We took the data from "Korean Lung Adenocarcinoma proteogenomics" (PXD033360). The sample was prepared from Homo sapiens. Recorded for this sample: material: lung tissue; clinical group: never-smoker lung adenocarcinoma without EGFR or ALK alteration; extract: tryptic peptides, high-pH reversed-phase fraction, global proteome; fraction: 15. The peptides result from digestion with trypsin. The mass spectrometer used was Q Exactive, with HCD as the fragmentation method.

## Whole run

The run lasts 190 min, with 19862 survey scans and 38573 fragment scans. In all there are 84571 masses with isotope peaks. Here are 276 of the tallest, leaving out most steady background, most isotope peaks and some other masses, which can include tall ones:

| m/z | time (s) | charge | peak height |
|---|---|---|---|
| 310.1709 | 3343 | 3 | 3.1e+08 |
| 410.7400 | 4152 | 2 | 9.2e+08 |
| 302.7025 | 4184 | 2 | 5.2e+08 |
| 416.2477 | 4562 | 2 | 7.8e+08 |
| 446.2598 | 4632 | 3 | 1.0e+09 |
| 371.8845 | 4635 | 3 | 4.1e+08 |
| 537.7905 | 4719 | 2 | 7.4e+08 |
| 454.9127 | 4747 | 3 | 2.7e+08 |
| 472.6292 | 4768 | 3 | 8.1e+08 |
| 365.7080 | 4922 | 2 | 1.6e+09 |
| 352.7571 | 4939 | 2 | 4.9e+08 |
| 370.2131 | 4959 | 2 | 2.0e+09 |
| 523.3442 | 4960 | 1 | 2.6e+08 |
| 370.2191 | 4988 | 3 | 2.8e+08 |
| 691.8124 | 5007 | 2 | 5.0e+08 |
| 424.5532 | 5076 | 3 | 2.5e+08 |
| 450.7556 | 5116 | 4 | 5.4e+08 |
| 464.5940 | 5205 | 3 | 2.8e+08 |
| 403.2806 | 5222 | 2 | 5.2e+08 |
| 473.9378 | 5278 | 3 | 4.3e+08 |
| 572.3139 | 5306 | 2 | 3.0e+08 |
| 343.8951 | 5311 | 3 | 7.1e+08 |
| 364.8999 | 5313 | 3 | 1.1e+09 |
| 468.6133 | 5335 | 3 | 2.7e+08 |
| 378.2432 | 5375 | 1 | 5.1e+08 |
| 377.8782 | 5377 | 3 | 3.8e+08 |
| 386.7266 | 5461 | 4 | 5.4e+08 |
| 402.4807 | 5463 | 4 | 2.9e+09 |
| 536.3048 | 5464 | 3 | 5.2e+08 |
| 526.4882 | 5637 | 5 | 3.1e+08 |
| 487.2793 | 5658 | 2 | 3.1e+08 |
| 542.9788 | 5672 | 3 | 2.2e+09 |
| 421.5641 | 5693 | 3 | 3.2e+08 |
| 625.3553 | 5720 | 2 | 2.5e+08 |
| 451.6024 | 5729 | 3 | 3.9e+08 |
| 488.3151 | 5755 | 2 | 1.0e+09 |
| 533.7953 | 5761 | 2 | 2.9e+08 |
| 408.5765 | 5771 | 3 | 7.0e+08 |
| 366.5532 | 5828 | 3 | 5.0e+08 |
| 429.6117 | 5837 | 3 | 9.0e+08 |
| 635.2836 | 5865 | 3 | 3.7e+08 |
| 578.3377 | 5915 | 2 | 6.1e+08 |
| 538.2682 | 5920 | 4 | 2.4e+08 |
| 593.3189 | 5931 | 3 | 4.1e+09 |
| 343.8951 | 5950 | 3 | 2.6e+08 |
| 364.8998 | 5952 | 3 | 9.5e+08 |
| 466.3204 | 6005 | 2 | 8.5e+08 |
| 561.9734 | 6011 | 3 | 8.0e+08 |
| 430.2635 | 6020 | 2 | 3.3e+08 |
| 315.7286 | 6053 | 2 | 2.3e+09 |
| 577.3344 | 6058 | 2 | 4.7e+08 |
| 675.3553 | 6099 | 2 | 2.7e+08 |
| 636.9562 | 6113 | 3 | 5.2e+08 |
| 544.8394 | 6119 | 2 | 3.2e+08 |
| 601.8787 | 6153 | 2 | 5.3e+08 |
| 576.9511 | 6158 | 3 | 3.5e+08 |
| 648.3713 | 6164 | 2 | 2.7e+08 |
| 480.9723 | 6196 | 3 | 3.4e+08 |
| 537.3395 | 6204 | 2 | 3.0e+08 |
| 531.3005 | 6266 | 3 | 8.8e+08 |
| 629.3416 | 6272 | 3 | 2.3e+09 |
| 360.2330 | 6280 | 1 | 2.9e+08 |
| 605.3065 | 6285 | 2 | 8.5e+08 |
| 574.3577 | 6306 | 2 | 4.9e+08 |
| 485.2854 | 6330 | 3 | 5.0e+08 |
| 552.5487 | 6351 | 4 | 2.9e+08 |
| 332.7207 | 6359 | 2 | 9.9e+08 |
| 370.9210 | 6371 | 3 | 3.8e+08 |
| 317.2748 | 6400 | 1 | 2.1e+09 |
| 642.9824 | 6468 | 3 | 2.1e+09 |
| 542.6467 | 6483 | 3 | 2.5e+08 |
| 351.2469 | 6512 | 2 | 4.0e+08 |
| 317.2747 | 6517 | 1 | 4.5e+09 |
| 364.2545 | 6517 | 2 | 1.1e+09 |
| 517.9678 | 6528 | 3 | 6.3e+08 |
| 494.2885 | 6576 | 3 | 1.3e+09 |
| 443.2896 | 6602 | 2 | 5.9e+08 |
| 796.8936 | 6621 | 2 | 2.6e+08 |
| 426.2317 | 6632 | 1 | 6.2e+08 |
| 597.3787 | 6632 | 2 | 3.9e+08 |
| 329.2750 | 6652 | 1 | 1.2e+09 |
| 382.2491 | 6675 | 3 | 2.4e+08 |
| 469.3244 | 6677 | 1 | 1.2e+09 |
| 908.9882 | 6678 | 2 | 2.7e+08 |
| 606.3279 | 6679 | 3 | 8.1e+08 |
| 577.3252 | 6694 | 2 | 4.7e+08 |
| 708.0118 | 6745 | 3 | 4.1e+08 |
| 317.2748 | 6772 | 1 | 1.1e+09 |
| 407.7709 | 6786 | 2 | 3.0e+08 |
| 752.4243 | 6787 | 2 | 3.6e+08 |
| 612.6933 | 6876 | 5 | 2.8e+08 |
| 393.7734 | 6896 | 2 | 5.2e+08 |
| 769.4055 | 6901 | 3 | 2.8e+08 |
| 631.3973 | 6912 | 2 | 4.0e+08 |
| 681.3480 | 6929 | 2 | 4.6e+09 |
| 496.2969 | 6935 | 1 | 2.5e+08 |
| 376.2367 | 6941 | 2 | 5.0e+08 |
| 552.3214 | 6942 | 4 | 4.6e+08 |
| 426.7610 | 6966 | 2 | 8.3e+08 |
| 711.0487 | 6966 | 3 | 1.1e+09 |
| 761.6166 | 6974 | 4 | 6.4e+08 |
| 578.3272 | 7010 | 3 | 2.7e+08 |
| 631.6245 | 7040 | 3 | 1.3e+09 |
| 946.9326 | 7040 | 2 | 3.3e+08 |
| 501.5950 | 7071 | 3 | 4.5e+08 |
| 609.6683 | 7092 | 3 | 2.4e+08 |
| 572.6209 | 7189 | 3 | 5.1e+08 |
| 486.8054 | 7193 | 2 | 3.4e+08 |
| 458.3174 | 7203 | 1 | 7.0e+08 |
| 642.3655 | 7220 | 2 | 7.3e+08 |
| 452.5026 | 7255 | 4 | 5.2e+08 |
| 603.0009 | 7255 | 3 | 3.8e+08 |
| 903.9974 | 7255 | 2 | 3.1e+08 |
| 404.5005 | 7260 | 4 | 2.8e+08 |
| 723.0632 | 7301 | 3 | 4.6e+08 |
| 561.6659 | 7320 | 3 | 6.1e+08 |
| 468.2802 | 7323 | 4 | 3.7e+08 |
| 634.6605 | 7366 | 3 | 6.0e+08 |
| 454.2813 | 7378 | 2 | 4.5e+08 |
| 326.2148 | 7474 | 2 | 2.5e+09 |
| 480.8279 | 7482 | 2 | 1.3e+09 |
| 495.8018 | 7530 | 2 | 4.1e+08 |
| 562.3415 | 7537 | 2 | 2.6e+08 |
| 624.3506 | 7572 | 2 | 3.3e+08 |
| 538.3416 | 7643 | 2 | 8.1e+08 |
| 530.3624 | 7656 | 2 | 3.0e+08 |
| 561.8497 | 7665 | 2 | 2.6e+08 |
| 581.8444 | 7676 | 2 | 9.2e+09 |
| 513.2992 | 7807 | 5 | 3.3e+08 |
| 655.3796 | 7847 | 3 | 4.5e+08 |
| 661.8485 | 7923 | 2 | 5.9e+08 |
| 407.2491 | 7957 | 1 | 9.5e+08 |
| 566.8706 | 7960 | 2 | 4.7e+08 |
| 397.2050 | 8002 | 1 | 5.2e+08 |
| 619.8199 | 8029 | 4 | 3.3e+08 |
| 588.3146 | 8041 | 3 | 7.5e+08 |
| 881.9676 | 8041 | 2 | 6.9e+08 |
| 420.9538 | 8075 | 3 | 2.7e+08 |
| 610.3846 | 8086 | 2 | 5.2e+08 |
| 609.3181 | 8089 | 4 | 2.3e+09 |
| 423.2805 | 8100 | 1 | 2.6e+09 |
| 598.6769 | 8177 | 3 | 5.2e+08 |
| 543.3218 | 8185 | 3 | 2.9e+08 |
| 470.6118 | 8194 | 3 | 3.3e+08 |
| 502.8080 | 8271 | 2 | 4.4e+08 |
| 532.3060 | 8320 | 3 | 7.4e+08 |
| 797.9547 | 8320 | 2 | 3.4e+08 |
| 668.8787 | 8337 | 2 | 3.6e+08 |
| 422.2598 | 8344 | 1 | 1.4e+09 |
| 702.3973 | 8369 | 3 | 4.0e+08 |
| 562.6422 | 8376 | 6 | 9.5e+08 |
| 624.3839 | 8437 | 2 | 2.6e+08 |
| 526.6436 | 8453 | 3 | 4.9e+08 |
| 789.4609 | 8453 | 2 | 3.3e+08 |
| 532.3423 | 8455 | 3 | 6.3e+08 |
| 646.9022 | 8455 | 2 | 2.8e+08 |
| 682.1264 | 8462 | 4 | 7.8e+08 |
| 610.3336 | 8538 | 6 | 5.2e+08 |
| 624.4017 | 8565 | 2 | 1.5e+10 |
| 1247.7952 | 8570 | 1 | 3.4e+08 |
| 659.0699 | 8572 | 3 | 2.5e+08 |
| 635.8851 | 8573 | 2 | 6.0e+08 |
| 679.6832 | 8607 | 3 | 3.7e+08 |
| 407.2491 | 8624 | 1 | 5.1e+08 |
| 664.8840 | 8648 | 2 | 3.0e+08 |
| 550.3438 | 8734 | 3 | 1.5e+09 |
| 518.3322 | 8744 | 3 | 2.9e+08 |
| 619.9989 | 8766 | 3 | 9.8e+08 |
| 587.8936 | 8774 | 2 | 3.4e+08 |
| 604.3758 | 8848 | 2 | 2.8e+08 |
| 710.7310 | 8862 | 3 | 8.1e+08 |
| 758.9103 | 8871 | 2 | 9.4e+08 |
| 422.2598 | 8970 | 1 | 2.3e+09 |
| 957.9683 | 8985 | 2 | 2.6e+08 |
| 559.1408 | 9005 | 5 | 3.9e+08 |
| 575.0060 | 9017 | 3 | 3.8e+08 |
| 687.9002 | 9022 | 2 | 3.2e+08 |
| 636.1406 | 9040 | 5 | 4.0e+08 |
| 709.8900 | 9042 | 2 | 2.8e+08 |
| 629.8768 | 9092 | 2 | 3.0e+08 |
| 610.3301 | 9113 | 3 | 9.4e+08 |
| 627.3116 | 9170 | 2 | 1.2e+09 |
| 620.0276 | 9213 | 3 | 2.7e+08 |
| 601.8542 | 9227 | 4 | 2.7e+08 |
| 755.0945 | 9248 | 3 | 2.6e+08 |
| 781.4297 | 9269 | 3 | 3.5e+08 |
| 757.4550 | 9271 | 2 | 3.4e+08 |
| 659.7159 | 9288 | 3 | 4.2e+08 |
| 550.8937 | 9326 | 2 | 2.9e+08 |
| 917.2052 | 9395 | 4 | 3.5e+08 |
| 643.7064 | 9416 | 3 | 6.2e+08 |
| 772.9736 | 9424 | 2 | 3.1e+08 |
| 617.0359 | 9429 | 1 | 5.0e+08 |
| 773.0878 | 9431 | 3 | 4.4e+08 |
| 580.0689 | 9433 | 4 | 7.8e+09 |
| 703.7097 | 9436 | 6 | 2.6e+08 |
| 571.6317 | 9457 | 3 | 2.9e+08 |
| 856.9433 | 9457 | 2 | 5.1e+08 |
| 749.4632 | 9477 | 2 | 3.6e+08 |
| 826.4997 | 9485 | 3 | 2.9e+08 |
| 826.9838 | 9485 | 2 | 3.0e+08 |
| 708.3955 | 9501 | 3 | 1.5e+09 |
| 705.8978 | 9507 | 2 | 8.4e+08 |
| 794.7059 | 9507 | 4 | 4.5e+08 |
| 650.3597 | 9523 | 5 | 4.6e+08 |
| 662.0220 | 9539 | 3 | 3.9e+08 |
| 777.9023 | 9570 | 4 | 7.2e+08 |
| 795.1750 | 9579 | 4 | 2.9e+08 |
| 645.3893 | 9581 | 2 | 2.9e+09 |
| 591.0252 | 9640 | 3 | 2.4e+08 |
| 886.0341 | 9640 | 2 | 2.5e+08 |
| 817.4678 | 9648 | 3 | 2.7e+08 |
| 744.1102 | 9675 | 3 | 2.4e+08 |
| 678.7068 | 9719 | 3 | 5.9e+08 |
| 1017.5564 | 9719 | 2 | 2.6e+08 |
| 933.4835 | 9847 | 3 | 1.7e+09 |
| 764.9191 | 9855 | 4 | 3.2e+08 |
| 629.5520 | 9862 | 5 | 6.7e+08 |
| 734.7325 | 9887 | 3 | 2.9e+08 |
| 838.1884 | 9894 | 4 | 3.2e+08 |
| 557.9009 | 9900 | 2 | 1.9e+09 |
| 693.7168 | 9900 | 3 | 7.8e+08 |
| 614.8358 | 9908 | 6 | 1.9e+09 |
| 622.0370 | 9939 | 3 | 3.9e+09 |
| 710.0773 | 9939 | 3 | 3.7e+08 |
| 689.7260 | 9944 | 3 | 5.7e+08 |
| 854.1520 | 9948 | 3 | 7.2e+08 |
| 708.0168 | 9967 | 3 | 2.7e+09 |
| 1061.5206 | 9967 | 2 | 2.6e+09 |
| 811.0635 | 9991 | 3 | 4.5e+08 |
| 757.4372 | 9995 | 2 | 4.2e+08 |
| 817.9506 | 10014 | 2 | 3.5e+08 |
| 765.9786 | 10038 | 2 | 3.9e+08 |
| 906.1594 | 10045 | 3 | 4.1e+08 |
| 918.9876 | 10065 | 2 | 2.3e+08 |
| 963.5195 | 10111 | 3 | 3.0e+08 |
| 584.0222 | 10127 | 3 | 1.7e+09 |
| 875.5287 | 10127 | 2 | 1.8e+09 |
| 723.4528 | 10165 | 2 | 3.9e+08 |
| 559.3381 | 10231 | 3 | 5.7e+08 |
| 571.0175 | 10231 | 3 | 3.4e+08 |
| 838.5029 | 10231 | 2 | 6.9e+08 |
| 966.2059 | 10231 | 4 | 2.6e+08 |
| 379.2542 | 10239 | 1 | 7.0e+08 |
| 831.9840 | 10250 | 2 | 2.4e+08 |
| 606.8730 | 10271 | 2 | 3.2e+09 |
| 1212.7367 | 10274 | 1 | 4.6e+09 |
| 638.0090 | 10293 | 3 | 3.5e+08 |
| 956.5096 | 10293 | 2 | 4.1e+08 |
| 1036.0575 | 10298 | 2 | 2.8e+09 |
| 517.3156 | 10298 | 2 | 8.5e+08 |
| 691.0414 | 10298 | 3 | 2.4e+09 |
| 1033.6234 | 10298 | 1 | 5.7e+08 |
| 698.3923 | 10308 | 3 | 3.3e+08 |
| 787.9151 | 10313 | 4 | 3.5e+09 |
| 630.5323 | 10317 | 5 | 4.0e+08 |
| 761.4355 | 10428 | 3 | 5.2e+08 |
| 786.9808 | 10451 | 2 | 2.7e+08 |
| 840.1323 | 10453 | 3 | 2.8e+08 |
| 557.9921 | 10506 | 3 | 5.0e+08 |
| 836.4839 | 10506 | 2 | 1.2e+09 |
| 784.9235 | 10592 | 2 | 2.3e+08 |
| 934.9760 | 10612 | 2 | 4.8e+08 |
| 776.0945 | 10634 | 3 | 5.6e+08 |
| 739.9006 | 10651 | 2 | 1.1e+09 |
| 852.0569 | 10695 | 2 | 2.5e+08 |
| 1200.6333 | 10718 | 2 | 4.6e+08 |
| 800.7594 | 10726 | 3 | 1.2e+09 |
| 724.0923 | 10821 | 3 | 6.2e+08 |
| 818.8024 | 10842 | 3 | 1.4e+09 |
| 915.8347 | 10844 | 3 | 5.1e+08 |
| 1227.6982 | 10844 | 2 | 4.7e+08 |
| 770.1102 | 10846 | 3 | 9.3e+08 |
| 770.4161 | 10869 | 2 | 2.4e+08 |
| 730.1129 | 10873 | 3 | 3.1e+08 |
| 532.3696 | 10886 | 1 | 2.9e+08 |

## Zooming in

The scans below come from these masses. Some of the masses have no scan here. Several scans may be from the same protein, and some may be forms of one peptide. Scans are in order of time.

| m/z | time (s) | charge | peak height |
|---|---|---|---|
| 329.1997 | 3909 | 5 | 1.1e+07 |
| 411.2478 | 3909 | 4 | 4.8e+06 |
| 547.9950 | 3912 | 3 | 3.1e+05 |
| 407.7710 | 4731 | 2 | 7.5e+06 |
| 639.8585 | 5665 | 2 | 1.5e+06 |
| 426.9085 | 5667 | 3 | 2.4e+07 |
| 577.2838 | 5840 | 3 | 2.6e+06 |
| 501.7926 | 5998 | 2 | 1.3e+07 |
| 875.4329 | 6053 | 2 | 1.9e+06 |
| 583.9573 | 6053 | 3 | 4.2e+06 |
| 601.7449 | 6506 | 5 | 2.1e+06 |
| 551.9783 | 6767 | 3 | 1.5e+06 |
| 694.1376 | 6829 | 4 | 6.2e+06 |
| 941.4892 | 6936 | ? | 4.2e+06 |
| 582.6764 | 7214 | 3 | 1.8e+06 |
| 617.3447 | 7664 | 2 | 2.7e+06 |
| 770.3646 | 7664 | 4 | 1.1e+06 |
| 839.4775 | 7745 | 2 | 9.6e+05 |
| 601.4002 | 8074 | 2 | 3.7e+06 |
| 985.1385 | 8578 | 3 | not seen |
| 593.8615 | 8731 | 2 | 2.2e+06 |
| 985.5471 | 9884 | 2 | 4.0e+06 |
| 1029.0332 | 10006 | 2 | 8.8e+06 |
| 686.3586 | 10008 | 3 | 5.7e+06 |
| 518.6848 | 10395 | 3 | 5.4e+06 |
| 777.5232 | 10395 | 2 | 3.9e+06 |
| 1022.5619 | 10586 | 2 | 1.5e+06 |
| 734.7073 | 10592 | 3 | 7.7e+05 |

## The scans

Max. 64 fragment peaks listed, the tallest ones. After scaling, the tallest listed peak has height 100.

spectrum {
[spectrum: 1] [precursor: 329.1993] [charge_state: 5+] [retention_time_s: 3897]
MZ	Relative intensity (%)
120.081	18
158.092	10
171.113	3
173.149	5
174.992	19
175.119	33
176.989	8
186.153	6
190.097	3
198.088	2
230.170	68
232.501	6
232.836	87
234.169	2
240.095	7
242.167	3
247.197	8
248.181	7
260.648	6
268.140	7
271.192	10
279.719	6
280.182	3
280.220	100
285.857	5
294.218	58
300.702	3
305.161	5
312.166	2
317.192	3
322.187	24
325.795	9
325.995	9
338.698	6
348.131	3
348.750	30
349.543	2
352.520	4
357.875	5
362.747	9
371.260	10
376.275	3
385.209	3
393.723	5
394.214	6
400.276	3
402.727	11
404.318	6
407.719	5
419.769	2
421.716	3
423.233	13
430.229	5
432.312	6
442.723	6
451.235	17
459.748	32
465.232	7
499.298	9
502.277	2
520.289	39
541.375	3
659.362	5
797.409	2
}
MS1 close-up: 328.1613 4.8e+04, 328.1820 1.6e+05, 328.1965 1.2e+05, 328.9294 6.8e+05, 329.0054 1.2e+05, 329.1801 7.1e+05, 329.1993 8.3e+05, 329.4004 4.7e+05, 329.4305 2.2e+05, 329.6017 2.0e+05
Top hit: (+229.16)-K(+229.16)HNQRPTFR
Chance of being right: 0.99
Peak labels: F immonium 120.081, y1-NH3 158.092, y1 175.119, intact tag 230.170, b2 3+ 242.167, y4 2+ 260.648, b3 3+ 280.182, b1 2+ 294.218, y2-NH3 305.161, y2 322.187, parent-NH3 5+ 325.795, parent-NH3 5+ isotope 325.995, y5 2+ 338.698, y8 3+ 352.520, b2 2+ 362.747, y6-H2O 2+ 393.723, y6-NH3 2+ 394.214, y6 2+ 402.727, b3 2+ 419.769, y3 423.233, y7-NH3 2+ 451.235, y7 2+ 459.748, y4-H2O 502.277, y4 520.289, y5-NH3 659.362

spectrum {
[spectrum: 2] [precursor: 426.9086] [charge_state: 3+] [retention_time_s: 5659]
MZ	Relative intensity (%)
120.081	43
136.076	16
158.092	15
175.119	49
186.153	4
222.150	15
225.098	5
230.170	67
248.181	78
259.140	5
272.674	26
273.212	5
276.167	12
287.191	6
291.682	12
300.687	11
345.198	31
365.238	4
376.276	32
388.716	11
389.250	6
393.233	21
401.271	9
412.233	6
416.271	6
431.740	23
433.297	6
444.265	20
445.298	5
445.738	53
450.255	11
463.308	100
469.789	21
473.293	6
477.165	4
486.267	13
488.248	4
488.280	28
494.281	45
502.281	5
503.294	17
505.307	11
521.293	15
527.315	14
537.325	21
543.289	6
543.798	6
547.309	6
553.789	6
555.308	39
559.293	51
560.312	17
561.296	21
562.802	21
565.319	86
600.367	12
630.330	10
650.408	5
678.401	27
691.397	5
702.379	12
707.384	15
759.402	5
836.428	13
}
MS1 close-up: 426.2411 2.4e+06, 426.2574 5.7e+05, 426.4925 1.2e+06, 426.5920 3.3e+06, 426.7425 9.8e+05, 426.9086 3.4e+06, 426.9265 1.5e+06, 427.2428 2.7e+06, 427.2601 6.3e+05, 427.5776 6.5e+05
Top hit: (+229.16)-GREFGNLTR
Chance of being right: 0.99
Peak labels: F immonium 120.081, y1-NH3 158.092, y1 175.119, b2 2+ 222.150, intact tag 230.170, y2-NH3 259.140, y2 276.167, b1 287.191, b5 2+ 388.716, y3 389.250, b6 2+ 445.738, y4-NH3 486.267, b7 2+ 502.281, y4 503.294, y5-NH3 543.289, b8-H2O 2+ 543.798, b3-NH3 555.308, y5 560.312, b4-NH3 702.379, y6 707.384, b5-NH3 759.402, y7 836.428

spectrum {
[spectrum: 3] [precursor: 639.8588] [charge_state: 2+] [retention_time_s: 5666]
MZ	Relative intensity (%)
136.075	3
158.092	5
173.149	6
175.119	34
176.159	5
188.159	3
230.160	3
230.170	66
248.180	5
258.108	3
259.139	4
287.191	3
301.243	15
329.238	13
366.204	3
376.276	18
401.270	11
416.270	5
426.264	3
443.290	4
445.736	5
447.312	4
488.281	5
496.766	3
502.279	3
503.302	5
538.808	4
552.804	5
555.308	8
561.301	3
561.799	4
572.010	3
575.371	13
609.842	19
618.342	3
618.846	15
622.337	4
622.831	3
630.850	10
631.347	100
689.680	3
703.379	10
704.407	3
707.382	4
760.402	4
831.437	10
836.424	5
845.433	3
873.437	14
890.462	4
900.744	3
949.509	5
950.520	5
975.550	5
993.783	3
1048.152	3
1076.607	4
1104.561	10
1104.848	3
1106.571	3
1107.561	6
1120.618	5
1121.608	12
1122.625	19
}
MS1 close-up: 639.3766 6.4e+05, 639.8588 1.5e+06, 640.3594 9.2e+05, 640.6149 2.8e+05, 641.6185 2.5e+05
The same neutral mass as scan 2, in a different charge state and at about the same time. Shared peaks include that scan's b1, b6 2+, b7 2+, y1, y6 and y7.
Top hit: (+229.16)-GREFGNLTR
Chance of being right: 0.99
Peak labels: y1-NH3 158.092, y1 175.119, intact tag 230.170, y2-NH3 259.139, b1 287.191, b2-NH3 426.264, b2 443.290, b6 2+ 445.736, y8 2+ 496.766, b7 2+ 502.279, b8 2+ 552.804, b3-NH3 555.308, parent-H2O 2+ 630.850, parent-NH3 2+ 631.347, y6 707.382, y7 836.424, b6-NH3 873.437, b6 890.462
Apparently also in the isolation window: (+229.16)-VSSAEGAAK(+229.16) (2+, m/z 639.38): y1 376.276, b2 416.270, y2 447.312, b3 503.302, y4 575.371, b5 703.379, b6 760.402, b7 831.437, y8 949.509

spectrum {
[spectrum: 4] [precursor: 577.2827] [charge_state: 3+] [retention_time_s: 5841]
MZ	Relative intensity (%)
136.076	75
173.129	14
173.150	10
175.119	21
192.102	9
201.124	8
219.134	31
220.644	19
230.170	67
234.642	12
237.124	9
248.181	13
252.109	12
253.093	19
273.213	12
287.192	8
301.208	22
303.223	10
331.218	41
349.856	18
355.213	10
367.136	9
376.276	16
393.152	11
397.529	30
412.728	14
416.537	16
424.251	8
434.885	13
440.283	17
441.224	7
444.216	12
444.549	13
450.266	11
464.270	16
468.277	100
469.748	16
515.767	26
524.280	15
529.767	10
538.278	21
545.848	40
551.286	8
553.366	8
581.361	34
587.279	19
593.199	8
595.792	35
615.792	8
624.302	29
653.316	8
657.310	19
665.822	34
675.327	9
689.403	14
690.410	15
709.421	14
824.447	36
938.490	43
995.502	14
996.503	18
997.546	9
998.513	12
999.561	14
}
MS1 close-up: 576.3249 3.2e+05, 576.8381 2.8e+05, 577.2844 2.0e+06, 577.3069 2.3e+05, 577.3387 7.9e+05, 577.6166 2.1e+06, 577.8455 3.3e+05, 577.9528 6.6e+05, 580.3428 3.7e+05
Top hit: (+229.16)-THIQDNHDGTYTV
Chance of being right: 0.99
Peak labels: Y immonium 136.076, y2-H2O 201.124, y2 219.134, intact tag 230.170, b2 2+ 234.642, NH internal 252.109, HD internal 253.093, a1 303.223, b1 331.218, b4 2+ 355.213, DNH internal 367.136, b5 2+ 412.728, a2 440.283, b2-H2O 450.266, b2 468.277, b6 2+ 469.748, b7-NH3 2+ 529.767, b7 2+ 538.278, a3 553.366, b3 581.361, b8-NH3 2+ 587.279, b8 2+ 595.792, b9-NH3 2+ 615.792, b9 2+ 624.302, b10-H2O 2+ 665.822, b4 709.421, b5 824.447, b6 938.490

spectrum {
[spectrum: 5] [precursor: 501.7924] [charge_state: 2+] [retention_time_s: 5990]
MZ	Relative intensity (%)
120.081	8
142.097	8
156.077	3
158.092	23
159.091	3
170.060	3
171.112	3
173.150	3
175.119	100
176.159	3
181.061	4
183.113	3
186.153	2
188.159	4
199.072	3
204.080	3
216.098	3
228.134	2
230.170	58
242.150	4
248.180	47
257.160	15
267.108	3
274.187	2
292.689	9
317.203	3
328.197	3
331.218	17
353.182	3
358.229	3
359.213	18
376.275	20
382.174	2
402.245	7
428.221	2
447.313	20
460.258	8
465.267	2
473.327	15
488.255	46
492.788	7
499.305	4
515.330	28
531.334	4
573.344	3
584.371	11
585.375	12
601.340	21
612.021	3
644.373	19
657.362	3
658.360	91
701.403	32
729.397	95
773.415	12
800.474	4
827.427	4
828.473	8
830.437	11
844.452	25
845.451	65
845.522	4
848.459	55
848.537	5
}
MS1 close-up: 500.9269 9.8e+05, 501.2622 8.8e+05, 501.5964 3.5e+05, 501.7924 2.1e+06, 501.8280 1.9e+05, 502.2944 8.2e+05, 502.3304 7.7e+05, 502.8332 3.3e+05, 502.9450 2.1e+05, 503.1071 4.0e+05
Top hit: (+229.16)-EELGAVR
Chance of being right: 0.99
Peak labels: y1-NH3 158.092, LG internal 171.112, y1 175.119, GAV internal 228.134, intact tag 230.170, LGA internal 242.150, y2-NH3 257.160, y2 274.187, y3-NH3 328.197, a1 331.218, b1 359.213, y4 402.245, a2 460.258, b2 488.255, parent-H2O 2+ 492.788, y5 515.330, a3 573.344, b3 601.340, y6 644.373, b4 658.360, a5 701.403, b5 729.397, a6 800.474, b6 828.473

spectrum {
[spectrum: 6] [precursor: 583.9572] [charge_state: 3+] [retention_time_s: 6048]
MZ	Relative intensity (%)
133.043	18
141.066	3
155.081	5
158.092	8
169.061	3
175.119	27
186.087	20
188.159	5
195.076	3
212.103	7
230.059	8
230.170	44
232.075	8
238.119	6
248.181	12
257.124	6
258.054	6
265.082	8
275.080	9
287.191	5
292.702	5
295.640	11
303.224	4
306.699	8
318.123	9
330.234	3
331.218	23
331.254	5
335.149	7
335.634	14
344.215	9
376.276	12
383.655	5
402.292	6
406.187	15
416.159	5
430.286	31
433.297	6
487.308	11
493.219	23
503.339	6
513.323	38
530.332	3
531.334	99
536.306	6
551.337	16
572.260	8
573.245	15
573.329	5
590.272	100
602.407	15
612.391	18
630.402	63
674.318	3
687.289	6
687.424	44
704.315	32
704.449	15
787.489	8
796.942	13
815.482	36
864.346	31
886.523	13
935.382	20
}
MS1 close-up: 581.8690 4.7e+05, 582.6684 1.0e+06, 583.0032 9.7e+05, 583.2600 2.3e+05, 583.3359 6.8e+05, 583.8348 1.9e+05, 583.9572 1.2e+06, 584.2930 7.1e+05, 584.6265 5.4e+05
Top hit: (+229.16)-TVTVGQAC(+57.02)NPSAC(+57.02)R
Chance of being right: 0.99
Peak labels: C(cam) immonium 133.043, y1-NH3 158.092, y1 175.119, GQ internal 186.087, NP internal 212.103, intact tag 230.170, AC(+57.02) internal 232.075, GQA internal 257.124, C(+57.02)N internal 275.080, y5 2+ 295.640, a1 303.224, y2-NH3 318.123, b1 331.218, y2 335.149, a2 402.292, y3 406.187, PSAC(+57.02) internal 416.159, b2 430.286, y4 493.219, a3 503.339, b3-H2O 513.323, b3 531.334, y5-H2O 572.260, y5-NH3 573.245, y5 590.272, a4 602.407, b4-H2O 612.391, b4 630.402, y6-NH3 687.289, b5 687.424, y6 704.315, a6 787.489, b6 815.482, y7 864.346, b7 886.523, y8 935.382

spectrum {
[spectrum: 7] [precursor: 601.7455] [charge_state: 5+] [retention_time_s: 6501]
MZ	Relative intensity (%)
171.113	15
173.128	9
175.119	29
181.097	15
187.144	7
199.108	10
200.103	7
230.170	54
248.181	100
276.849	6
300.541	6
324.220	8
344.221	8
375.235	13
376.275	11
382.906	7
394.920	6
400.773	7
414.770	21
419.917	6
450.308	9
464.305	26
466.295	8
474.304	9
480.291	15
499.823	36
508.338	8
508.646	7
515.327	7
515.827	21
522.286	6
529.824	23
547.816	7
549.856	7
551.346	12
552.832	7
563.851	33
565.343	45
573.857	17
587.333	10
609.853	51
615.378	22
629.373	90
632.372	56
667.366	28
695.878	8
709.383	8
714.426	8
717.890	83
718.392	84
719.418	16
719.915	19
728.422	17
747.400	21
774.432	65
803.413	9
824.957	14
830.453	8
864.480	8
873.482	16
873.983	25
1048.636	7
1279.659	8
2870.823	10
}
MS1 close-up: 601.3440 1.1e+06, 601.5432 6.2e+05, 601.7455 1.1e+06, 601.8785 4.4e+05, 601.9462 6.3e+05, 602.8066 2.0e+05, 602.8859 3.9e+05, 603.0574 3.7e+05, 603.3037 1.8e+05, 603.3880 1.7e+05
Top hit: (+229.16)-MPSGK(+229.16)VAQPTITDNK(+229.16)DGTVTVR via the M+2 peak
Chance of being right: 0.99
Peak labels: VA internal 171.113, y1 175.119, PT-H2O internal 181.097, PT internal 199.108, AQ internal 200.103, intact tag 230.170, y3 375.235, y4 474.304, b5 2+ 480.291, b6 2+ 529.824, y8 2+ 552.832, b7 2+ 565.343, DNK(+229.16) internal 587.333, y9 2+ 609.853, b8 2+ 629.373, y6 632.372, y10 2+ 667.366, y11-NH3 2+ 709.383, y11 2+ 717.890, y11 2+ isotope 718.392, b10-H2O 2+ 719.418, b10-NH3 2+ 719.915, b10 2+ 728.422, y7 747.400, y12 2+ 774.432, y13 2+ 824.957, y14-H2O 2+ 864.480, y14 2+ 873.482, y14 2+ isotope 873.983

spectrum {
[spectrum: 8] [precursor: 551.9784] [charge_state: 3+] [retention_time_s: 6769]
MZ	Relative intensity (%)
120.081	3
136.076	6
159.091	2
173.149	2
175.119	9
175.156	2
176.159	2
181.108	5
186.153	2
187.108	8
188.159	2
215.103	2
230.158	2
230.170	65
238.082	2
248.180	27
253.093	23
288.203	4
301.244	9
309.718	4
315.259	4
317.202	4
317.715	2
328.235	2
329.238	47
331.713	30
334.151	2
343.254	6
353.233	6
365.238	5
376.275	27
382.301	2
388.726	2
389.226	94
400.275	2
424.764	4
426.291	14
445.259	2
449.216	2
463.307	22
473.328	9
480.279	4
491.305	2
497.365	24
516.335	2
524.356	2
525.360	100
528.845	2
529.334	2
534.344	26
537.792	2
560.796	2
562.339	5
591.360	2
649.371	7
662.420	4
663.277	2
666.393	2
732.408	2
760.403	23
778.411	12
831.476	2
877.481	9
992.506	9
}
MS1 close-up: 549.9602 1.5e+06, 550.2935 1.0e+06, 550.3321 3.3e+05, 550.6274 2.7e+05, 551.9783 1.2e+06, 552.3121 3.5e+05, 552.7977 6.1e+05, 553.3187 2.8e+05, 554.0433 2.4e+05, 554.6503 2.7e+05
Top hit: (+229.16)-VPVHDVT(+27.99)DASK(+229.16)
Chance of being right: 0.90
Peak labels: DV-CO internal 187.108, DV internal 215.103, intact tag 230.170, HD internal 253.093, a1 301.244, b1 329.238, b4 2+ 331.713, y1 376.275, b5 2+ 389.226, b2 426.291, PVHD internal 449.216, y2 463.307, a3 497.365, y3-H2O 516.335, b3 525.360, y3 534.344, b8 2+ 560.796, y4 649.371, b4 662.420, y5-H2O 760.403, y5 778.411, y6 877.481, y7 992.506

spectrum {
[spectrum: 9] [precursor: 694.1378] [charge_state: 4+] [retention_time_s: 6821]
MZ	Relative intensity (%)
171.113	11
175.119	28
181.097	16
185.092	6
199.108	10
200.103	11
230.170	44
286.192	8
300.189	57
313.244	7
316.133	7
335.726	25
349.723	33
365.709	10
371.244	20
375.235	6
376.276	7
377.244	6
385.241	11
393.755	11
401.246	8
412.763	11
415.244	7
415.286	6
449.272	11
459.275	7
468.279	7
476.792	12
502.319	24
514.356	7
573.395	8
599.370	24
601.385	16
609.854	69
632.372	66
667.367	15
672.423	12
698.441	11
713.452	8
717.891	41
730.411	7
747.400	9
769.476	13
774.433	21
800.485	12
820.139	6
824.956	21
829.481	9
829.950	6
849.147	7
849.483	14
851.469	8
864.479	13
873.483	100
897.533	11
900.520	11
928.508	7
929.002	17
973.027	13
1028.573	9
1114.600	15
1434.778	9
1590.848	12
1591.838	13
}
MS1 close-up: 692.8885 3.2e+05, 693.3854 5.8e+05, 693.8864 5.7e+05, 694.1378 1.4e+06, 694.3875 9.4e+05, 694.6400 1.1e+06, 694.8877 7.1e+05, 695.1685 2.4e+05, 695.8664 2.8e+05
Top hit: MPSGK(+229.16)VAQPTITDNK(+229.16)DGTVTVR
Chance of being right: 0.99
Peak labels: VA internal 171.113, y1 175.119, PT-H2O internal 181.097, PS internal 185.092, PT internal 199.108, AQ internal 200.103, intact tag 230.170, VTV internal 300.189, b3 316.133, b5 2+ 365.709, y3 375.235, b6 2+ 415.244, GK(+229.16) internal 415.286, SGK(+229.16) internal 502.319, GK(+229.16)V internal 514.356, PSGK(+229.16) internal 599.370, SGK(+229.16)V internal 601.385, y9 2+ 609.854, y6 632.372, y10 2+ 667.367, PSGK(+229.16)V internal 698.441, y11 2+ 717.891, b5 730.411, y7 747.400, PSGK(+229.16)VA internal 769.476, y12 2+ 774.433, y19 3+ 820.139, y13 2+ 824.956, b6 829.481, y20 3+ 849.147, y20 3+ isotope 849.483, y14-H2O 2+ 864.479, y14 2+ 873.483, b7 900.520, y15-H2O 2+ 928.508, y15-NH3 2+ 929.002, y16 2+ 973.027, b8 1028.573, y11 1434.778

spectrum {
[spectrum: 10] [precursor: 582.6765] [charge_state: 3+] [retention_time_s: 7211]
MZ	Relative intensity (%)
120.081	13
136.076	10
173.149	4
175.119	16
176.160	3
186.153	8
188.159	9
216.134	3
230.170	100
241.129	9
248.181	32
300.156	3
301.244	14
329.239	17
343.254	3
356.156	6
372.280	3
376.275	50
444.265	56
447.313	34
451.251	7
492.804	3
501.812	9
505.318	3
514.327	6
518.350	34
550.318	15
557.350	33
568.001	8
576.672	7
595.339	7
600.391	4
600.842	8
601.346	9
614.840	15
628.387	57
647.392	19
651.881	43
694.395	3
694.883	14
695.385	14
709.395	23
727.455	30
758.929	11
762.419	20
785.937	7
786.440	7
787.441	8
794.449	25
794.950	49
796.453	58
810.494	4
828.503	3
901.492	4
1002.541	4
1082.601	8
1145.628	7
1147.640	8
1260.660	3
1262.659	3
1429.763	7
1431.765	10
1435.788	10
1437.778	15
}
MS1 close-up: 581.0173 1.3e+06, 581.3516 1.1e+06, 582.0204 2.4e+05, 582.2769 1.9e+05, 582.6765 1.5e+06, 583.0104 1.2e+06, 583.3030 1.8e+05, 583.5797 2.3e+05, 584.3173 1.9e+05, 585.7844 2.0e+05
Top hit: (+229.16)-VDLAVTRDEAAK(+229.16)
Chance of being right: 0.99
Peak labels: intact tag 230.170, DLA internal 300.156, a1 301.244, b1 329.239, y1 376.275, b2 444.265, y2 447.313, y6-NH3 2+ 451.251, b7 2+ 492.804, y3 518.350, b8 2+ 550.318, b3 557.350, parent-H2O 3+ 576.672, y9 2+ 595.339, a4 600.391, b9 2+ 614.840, b4 628.387, y4 647.392, y10 2+ 651.881, y11 2+ 709.395, b5 727.455, y5 762.419, b6-H2O 810.494, b6 828.503, y6-NH3 901.492, y7-NH3 1002.541, b8-NH3 1082.601

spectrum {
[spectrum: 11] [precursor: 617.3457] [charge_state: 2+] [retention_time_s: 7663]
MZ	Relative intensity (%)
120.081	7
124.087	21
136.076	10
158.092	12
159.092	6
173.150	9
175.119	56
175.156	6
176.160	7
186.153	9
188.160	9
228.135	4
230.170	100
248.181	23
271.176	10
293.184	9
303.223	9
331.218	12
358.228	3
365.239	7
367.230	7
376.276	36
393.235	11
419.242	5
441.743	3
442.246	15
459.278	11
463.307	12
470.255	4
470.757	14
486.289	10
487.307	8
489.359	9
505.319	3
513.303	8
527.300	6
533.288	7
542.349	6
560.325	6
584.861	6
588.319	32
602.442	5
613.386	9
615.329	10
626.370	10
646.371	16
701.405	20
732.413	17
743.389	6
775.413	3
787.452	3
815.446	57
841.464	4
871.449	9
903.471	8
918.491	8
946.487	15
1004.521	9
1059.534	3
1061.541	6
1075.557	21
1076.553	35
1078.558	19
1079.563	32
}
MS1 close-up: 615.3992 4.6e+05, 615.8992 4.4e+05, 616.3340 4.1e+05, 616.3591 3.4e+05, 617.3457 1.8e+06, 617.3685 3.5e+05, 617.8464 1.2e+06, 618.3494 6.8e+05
Top hit: (+229.16)-TQELNMLR
Chance of being right: 0.99
Peak labels: y1-NH3 158.092, y1 175.119, intact tag 230.170, y2-NH3 271.176, a1 303.223, b1 331.218, y3 419.242, b2-NH3 442.246, b2 459.278, y4 533.288, a3 560.325, b3 588.319, y5 646.371, b4 701.405, y6 775.413, a5 787.452, b5 815.446, y7 903.471, a6 918.491, b6 946.487

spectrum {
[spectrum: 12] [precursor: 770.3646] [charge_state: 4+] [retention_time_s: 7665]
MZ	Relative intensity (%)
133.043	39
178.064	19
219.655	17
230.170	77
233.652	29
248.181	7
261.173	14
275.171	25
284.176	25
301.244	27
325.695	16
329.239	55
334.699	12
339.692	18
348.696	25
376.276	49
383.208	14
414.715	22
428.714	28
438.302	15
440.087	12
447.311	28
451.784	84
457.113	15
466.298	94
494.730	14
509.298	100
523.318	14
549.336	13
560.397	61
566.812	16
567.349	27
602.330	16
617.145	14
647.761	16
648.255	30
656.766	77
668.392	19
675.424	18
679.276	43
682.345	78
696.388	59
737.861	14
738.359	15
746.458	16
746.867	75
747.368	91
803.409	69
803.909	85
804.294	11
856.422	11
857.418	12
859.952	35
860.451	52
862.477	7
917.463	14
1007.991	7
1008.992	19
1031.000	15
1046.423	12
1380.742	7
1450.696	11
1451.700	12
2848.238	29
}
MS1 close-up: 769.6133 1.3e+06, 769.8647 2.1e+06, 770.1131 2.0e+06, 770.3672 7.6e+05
Top hit: no peptide assigned

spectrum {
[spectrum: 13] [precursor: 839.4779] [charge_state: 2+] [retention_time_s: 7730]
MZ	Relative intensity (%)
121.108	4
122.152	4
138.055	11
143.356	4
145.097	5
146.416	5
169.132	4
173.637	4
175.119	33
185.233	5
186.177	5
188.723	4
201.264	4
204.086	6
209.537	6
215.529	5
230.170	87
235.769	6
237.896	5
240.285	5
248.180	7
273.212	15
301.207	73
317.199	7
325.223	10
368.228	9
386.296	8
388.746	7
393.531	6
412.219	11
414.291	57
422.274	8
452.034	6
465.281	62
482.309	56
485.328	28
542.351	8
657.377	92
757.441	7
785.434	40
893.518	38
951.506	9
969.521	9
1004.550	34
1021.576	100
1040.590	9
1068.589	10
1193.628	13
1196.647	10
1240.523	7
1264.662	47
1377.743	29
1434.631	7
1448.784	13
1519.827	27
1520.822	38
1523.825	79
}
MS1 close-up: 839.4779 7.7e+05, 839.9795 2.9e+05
Top hit: (+229.16)-ALAGDQPSVQPPLR
Chance of being right: 0.99
Peak labels: y1 175.119, intact tag 230.170, a1 273.212, b1 301.207, y3-NH3 368.228, a2 386.296, QPSV internal 412.219, b2 414.291, y4-NH3 465.281, y4 482.309, b3 485.328, b4 542.351, b5 657.377, a6 757.441, b6 785.434, y8 893.518, b8-H2O 951.506, b8 969.521, y9-NH3 1004.550, y9 1021.576, a9 1040.590, b9 1068.589, y11 1193.628, b10 1196.647, y12 1264.662, y13 1377.743

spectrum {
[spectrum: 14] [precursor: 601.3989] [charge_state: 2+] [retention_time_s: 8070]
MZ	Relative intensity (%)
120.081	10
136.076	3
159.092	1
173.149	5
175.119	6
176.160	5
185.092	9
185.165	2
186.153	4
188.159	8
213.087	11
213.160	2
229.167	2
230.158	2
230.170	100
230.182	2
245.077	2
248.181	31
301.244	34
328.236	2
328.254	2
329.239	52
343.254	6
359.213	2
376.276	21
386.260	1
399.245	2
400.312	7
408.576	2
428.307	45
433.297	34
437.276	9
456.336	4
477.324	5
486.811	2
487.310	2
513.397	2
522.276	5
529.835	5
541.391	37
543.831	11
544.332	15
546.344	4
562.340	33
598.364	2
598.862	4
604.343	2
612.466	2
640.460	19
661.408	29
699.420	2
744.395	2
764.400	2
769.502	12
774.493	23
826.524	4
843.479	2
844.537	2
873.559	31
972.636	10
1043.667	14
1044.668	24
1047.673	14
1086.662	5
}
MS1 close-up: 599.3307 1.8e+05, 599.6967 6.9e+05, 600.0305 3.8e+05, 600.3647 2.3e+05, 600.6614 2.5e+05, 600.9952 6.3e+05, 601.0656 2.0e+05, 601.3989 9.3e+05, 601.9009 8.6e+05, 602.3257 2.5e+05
Top hit: (+229.16)-VVLVEGK(+229.16)
Chance of being right: 0.99
Peak labels: VL-CO internal 185.165, VL internal 213.160, intact tag 230.170, a1 301.244, b1 329.239, y1 376.276, a2 400.312, b2 428.307, y2 433.297, a3 513.397, b3 541.391, y3-H2O 544.332, y3 562.340, a4 612.466, b4 640.460, y4 661.408, b5 769.502, y5 774.493, b6 826.524, y6 873.559

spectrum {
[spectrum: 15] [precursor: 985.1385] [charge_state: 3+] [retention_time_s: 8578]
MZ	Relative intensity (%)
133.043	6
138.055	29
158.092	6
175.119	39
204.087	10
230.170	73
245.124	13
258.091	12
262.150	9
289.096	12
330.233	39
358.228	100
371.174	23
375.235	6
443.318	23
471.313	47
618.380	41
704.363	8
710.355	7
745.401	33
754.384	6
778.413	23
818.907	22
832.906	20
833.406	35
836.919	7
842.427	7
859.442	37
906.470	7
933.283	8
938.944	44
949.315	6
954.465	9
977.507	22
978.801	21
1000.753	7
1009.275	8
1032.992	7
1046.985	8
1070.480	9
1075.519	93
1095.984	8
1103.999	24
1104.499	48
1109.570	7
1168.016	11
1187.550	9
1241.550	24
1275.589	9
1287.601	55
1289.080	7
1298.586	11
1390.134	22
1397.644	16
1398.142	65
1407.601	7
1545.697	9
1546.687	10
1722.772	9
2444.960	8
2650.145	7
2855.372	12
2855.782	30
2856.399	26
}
Top hit: (+229.16)-QIFC(+57.02)QAC(+57.02)LREEPDSENPC(+57.02)LISR via the M+2 peak
Chance of being right: 0.99
Peak labels: C(cam) immonium 133.043, y1-NH3 158.092, y1 175.119, intact tag 230.170, y2-NH3 245.124, PC(+57.02) internal 258.091, y2 262.150, C(+57.02)Q internal 289.096, a1 330.233, b1 358.228, PC(+57.02)L internal 371.174, y3 375.235, a2 443.318, b2 471.313, b3 618.380, y6 745.401, b4 778.413, b11 2+ 832.906, b11 2+ isotope 833.406, y7 859.442, b5 906.470, b13 2+ 938.944, b6 977.507, parent-NH3 3+ 978.801, b15 2+ 1046.985, y9 1075.519, b16 2+ 1103.999, b16 2+ isotope 1104.499, y11 1287.601, b19 2+ 1289.080, y13 1545.697, y13 isotope 1546.687

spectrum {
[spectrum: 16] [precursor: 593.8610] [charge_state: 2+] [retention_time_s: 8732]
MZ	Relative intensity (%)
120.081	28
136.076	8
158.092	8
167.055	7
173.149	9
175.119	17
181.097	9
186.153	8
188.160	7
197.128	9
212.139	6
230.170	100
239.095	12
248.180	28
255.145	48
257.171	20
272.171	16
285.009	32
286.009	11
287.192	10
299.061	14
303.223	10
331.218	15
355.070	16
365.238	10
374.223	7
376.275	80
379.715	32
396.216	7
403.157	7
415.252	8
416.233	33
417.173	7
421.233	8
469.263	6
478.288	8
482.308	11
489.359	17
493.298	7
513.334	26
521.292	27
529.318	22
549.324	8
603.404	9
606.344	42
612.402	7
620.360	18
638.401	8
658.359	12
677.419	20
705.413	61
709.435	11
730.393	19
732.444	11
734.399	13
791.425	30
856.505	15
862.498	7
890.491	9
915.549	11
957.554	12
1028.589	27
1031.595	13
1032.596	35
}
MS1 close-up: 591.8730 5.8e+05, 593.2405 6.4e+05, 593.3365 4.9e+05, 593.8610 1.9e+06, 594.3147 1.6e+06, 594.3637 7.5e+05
Top hit: (+229.16)-TFAGVPIPR
Chance of being right: 0.99
Peak labels: F immonium 120.081, y1-NH3 158.092, y1 175.119, intact tag 230.170, y2-NH3 255.145, y2 272.171, a1 303.223, b1 331.218, b2 478.288, y4 482.308, b3 549.324, b4 606.344, y6 638.401, a5 677.419, b5 705.413, y7 709.435, y8 856.505, b7 915.549

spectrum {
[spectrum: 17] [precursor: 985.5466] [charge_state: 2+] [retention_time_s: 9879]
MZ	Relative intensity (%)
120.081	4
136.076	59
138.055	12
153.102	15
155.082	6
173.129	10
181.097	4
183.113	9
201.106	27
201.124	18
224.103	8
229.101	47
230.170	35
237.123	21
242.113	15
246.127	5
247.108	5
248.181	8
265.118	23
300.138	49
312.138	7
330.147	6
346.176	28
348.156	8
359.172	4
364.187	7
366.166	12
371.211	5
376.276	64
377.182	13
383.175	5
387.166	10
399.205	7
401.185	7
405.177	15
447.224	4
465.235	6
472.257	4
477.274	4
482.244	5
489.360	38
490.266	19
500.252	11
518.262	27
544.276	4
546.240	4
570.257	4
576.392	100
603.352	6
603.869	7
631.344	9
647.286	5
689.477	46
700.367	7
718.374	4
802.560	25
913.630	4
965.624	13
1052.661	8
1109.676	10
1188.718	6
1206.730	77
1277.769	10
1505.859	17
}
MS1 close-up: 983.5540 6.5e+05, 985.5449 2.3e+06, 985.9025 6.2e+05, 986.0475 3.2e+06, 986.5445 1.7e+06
Top hit: VTYTPMAPGSYLISIK(+229.16)
Chance of being right: 0.99
Peak labels: Y immonium 136.076, PG internal 155.082, a2 173.129, b2-H2O 183.113, PM-CO internal 201.106, b2 201.124, PGS-H2O internal 224.103, PM internal 229.101, intact tag 230.170, TY-CO internal 237.123, PGS internal 242.113, TY-H2O internal 247.108, TY internal 265.118, PMA internal 300.138, TPM-H2O internal 312.138, TPM internal 330.147, b3-H2O 346.176, TYT-H2O internal 348.156, b3 364.187, TYT internal 366.166, y1 376.276, TPMA internal 401.185, PGSY internal 405.177, b4-H2O 447.224, b4 465.235, SYLI internal 477.274, y2 489.360, PGSYL internal 518.262, b5-H2O 544.276, y3 576.392, y9 2+ 603.869, PGSYLI internal 631.344, y4 689.477, y5 802.560, y6 965.624, y7 1052.661, y8 1109.676, y9-H2O 1188.718, y9 1206.730, y10 1277.769, y12 1505.859

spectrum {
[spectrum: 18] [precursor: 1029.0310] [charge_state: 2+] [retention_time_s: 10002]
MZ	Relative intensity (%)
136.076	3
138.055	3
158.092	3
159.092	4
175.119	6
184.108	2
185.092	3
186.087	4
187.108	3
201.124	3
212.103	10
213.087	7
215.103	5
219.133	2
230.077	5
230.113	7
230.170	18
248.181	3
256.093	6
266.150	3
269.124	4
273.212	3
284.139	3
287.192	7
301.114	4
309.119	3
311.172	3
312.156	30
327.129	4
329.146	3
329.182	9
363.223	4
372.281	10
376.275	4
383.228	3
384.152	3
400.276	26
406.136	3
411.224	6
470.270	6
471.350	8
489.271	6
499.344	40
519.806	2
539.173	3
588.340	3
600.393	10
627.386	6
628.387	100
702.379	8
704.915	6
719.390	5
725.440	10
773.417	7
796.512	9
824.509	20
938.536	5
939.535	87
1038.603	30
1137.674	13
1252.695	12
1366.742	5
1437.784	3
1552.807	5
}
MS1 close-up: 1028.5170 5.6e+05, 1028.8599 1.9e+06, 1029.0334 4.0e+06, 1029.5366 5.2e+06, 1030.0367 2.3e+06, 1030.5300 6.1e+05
Top hit: (+229.16)-GLVEPVDVVDNADGTQTV
Chance of being right: 0.99
Peak labels: NA-CO internal 158.092, NA internal 186.087, VD-CO internal 187.108, y2-H2O 201.124, TQ-H2O internal 212.103, VD internal 215.103, y2 219.133, DN internal 230.077, TQ internal 230.113, intact tag 230.170, b1 287.192, DNA internal 301.114, PVD internal 312.156, VDN internal 329.146, y3-H2O 329.182, a2 372.281, b2 400.276, PVDV internal 411.224, a3 471.350, b3 499.344, a4 600.393, b4 628.387, b5 725.440, a6 796.512, b6 824.509, b7 939.535, b8 1038.603, b9 1137.674, b10 1252.695, b11 1366.742, b12 1437.784, b13 1552.807

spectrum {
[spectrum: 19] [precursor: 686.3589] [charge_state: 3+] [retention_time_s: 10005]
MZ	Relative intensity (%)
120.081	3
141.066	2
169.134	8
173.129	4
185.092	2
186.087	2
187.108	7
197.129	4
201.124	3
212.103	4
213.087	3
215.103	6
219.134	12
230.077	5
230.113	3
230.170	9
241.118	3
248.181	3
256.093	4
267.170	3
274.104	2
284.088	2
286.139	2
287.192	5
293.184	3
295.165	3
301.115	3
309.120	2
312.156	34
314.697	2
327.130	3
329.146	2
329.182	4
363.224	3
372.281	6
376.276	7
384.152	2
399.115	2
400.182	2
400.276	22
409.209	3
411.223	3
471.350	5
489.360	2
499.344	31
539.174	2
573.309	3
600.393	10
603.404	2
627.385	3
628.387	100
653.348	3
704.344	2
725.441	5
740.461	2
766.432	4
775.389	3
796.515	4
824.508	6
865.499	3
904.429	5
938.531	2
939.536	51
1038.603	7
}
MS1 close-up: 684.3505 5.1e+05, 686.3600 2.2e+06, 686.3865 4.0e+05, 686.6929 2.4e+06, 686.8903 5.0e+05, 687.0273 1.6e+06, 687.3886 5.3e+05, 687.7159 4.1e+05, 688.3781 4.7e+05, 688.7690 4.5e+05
Same neutral mass as scan 18, in a different charge state and at about the same time. The peaks in common include scan 18's b2, b3, b4, b5, b6, b7, b8 and y2.
Top hit: (+229.16)-GLVEPVDVVDNADGTQTV
Chance of being right: 0.99
Peak labels: PV-CO internal 169.134, NA internal 186.087, VD-CO internal 187.108, PV internal 197.129, y2-H2O 201.124, TQ-H2O internal 212.103, VD internal 215.103, y2 219.134, DN internal 230.077, TQ internal 230.113, intact tag 230.170, DGT-H2O internal 256.093, DGT internal 274.104, b1 287.192, DNA internal 301.115, PVD internal 312.156, VDN internal 329.146, y3-H2O 329.182, a2 372.281, VDNA internal 400.182, b2 400.276, PVDV internal 411.223, a3 471.350, b3 499.344, a4 600.393, b4 628.387, b5 725.441, a6 796.515, b6 824.508, b7 939.536, b8 1038.603

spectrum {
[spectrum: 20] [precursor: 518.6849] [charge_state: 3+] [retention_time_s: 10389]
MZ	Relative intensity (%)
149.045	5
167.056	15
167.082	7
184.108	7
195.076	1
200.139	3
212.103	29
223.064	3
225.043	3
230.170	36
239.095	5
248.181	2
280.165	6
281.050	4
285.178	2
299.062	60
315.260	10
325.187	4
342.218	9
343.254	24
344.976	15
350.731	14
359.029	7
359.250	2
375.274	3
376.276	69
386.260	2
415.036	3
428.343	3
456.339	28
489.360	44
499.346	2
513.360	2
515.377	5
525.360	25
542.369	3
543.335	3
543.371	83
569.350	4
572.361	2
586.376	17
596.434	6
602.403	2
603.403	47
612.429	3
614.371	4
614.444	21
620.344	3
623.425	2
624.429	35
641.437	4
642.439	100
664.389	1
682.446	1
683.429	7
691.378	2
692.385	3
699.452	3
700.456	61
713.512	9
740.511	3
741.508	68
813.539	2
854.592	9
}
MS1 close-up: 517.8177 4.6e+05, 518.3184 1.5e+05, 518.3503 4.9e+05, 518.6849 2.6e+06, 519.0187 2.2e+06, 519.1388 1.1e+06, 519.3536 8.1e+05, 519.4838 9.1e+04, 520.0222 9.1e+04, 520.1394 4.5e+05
Top hit: (+229.16)-LLSVVLPNIK(+229.16)
Chance of being right: 0.99
Peak labels: PN-CO internal 184.108, PN internal 212.103, intact tag 230.170, a1 315.260, LPN internal 325.187, y4-NH3 2+ 342.218, b1 343.254, y4 2+ 350.731, y1-NH3 359.250, y1 376.276, a2 428.343, b2 456.339, y2 489.360, a3 515.377, b3-H2O 525.360, b3 543.371, y3-NH3 586.376, y3 603.403, a4 614.444, b4-H2O 624.429, b4 642.439, y4-H2O 682.446, y4-NH3 683.429, y4 700.456, a5 713.512, b5 741.508, y5 813.539, b6 854.592

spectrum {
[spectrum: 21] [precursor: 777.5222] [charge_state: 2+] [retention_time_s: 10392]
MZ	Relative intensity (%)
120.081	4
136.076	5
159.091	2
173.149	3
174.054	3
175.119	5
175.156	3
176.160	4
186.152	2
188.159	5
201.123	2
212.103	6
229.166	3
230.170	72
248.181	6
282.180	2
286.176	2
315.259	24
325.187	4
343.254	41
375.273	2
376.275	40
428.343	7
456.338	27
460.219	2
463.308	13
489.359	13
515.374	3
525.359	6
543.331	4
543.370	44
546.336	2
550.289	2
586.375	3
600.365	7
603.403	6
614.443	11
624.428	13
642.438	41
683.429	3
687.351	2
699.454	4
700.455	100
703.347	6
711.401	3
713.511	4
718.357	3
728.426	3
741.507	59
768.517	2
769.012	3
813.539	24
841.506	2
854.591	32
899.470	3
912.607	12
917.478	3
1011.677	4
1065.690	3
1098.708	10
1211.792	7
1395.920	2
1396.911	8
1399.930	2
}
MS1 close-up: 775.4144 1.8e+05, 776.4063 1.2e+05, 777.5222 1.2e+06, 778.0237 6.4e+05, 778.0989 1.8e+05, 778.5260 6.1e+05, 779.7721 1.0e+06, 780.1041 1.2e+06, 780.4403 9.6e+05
Same neutral mass as scan 20, in a different charge state and at about the same time. Shared peaks include scan 20's b4, b5, b6, y1, y2, y3, y4 and y5.
Top hit: (+229.16)-LLSVVLPNIK(+229.16)
Chance of being right: 0.99
Peak labels: LS internal 201.123, PN internal 212.103, intact tag 230.170, SVV internal 286.176, a1 315.259, LPN internal 325.187, b1 343.254, y1 376.275, a2 428.343, b2 456.338, y2 489.359, a3 515.374, b3-H2O 525.359, b3 543.370, y3-NH3 586.375, y3 603.403, a4 614.443, b4-H2O 624.428, b4 642.438, y4-NH3 683.429, y4 700.455, a5 713.511, b5 741.507, parent-H2O 2+ 768.517, parent-NH3 2+ 769.012, y5 813.539, b6 854.591, y6 912.607, y7 1011.677, b8 1065.690, y8 1098.708, y9 1211.792

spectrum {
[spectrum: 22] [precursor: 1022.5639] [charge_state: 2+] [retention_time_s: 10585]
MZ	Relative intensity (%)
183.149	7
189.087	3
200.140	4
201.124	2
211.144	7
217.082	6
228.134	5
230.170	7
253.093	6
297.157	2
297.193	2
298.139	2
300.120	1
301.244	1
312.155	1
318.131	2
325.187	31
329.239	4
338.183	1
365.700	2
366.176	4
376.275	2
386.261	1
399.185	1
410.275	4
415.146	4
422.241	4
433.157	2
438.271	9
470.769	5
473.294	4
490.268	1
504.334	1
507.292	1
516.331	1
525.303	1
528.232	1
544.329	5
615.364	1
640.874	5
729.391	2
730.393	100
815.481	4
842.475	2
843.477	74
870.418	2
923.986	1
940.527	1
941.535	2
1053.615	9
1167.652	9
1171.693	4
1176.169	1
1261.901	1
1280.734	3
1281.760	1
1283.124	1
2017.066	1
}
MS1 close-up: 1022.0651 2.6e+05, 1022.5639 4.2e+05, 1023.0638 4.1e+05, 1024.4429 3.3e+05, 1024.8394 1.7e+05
Top hit: (+229.16)-VGSAADIPINISETDLSL
Chance of being right: 0.90
Peak labels: IP-CO internal 183.149, SE-CO internal 189.087, IN-CO internal 200.140, y2-H2O 201.124, IP internal 211.144, SE internal 217.082, IN internal 228.134, intact tag 230.170, SET-H2O internal 300.120, a1 301.244, SET internal 318.131, PIN internal 325.187, b1 329.239, b2 386.261, SETD internal 433.157, IPIN internal 438.271, b3 473.294, a4 516.331, PINIS internal 525.303, b4 544.329, b5 615.364, b6 730.393, a7 815.481, b7 843.477, b8 940.527, b9 1053.615, b10 1167.652, b11 1280.734

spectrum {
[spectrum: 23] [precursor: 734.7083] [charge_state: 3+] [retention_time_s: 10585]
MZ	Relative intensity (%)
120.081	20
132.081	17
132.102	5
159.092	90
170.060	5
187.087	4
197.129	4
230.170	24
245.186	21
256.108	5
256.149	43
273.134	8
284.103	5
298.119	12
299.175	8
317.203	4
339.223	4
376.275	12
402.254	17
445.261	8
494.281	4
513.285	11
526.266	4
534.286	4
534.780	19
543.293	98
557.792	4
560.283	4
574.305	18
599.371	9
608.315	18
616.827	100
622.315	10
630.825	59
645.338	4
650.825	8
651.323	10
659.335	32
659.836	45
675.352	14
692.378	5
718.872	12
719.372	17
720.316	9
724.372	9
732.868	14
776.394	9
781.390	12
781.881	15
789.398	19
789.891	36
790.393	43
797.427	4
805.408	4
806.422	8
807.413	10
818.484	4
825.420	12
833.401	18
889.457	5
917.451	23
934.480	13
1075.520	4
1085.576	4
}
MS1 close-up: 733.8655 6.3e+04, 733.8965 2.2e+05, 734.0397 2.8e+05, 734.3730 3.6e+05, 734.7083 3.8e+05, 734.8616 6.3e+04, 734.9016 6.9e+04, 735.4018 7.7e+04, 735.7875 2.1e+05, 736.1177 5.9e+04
Top hit: (+229.16)-SQETNQM(+15.99)LFGFNWQLL via the M+1 peak
Chance of being right: 0.50
Peak labels: F immonium 120.081, y1 132.102, W immonium 159.092, intact tag 230.170, y2 245.186, b1 317.203, b2 445.261, b3 574.305, b4 675.352, b5 789.398, a6 889.457, b6 917.451

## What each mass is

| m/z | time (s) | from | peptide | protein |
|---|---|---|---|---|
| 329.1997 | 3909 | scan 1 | (+229.16)-K(+229.16)HNQRPTFR | FLNA |
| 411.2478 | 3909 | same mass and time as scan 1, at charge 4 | (+229.16)-K(+229.16)HNQRPTFR | FLNA |
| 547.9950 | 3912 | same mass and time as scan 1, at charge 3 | (+229.16)-K(+229.16)HNQRPTFR | FLNA |
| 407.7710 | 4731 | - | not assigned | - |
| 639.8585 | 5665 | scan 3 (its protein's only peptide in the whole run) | (+229.16)-GREFGNLTR | UQCRQ (rests on one peptide) |
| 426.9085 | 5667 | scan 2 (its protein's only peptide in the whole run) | (+229.16)-GREFGNLTR | UQCRQ (rests on one peptide) |
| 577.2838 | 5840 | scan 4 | (+229.16)-THIQDNHDGTYTV | FLNA |
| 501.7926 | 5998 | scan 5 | (+229.16)-EELGAVR | GRIPAP1 |
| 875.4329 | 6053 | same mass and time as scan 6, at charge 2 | (+229.16)-TVTVGQAC(+57.02)NPSAC(+57.02)R | FLNA |
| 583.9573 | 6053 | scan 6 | (+229.16)-TVTVGQAC(+57.02)NPSAC(+57.02)R | FLNA |
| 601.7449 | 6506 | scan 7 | (+229.16)-MPSGK(+229.16)VAQPTITDNK(+229.16)DGTVTVR via the M+2 peak | FLNA |
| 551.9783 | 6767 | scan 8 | (+229.16)-VPVHDVT(+27.99)DASK(+229.16) | FLNA |
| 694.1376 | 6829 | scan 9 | MPSGK(+229.16)VAQPTITDNK(+229.16)DGTVTVR | FLNA |
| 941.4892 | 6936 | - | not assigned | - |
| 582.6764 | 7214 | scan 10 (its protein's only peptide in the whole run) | (+229.16)-VDLAVTRDEAAK(+229.16) | RBM28 (rests on one peptide) |
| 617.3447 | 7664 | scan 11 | (+229.16)-TQELNMLR | GRIPAP1 |
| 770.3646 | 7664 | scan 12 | not assigned | - |
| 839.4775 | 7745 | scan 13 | (+229.16)-ALAGDQPSVQPPLR | FLNA |
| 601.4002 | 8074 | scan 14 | (+229.16)-VVLVEGK(+229.16) | UBR1 |
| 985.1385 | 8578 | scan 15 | (+229.16)-QIFC(+57.02)QAC(+57.02)LREEPDSENPC(+57.02)LISR via the M+2 peak | UBR1 |
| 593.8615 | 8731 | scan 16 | (+229.16)-TFAGVPIPR | FLNA |
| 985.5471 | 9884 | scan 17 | VTYTPMAPGSYLISIK(+229.16) | FLNA |
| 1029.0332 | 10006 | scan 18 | (+229.16)-GLVEPVDVVDNADGTQTV | FLNA |
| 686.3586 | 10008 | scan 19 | (+229.16)-GLVEPVDVVDNADGTQTV | FLNA |
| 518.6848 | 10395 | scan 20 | (+229.16)-LLSVVLPNIK(+229.16) | UBR1 |
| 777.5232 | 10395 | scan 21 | (+229.16)-LLSVVLPNIK(+229.16) | UBR1 |
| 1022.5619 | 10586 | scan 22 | (+229.16)-VGSAADIPINISETDLSL | FLNA |
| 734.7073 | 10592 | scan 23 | (+229.16)-SQETNQM(+15.99)LFGFNWQLL via the M+1 peak (uncertain) | UBR1, if the peptide is right |

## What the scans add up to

- Scans 1, 4, 6, 7, 8, 9, 13, 16, 17, 18, 19 and 22: 10 peptides of Filamin-A (FLNA, P21333). These scans cover residues 92-100, 459-467, 471-484, 1440-1450, 1492-1509, 1594-1606, 1740-1753, 1810-1831, 1965-1982 and 2485-2500 of its 2647 residues.
- Scans 5 and 11: 2 peptides of GRIP1-associated protein 1 (GRIPAP1, Q4V328). These scans cover residues 353-360 and 449-455 of its 841 residues.
- Scans 14, 15, 20 and 21: 3 peptides of E3 ubiquitin-protein ligase UBR1 (UBR1, Q8IWV7). These scans cover residues 333-354, 1381-1390 and 1675-1681 of its 1749 residues. Scan 23 may belong here too.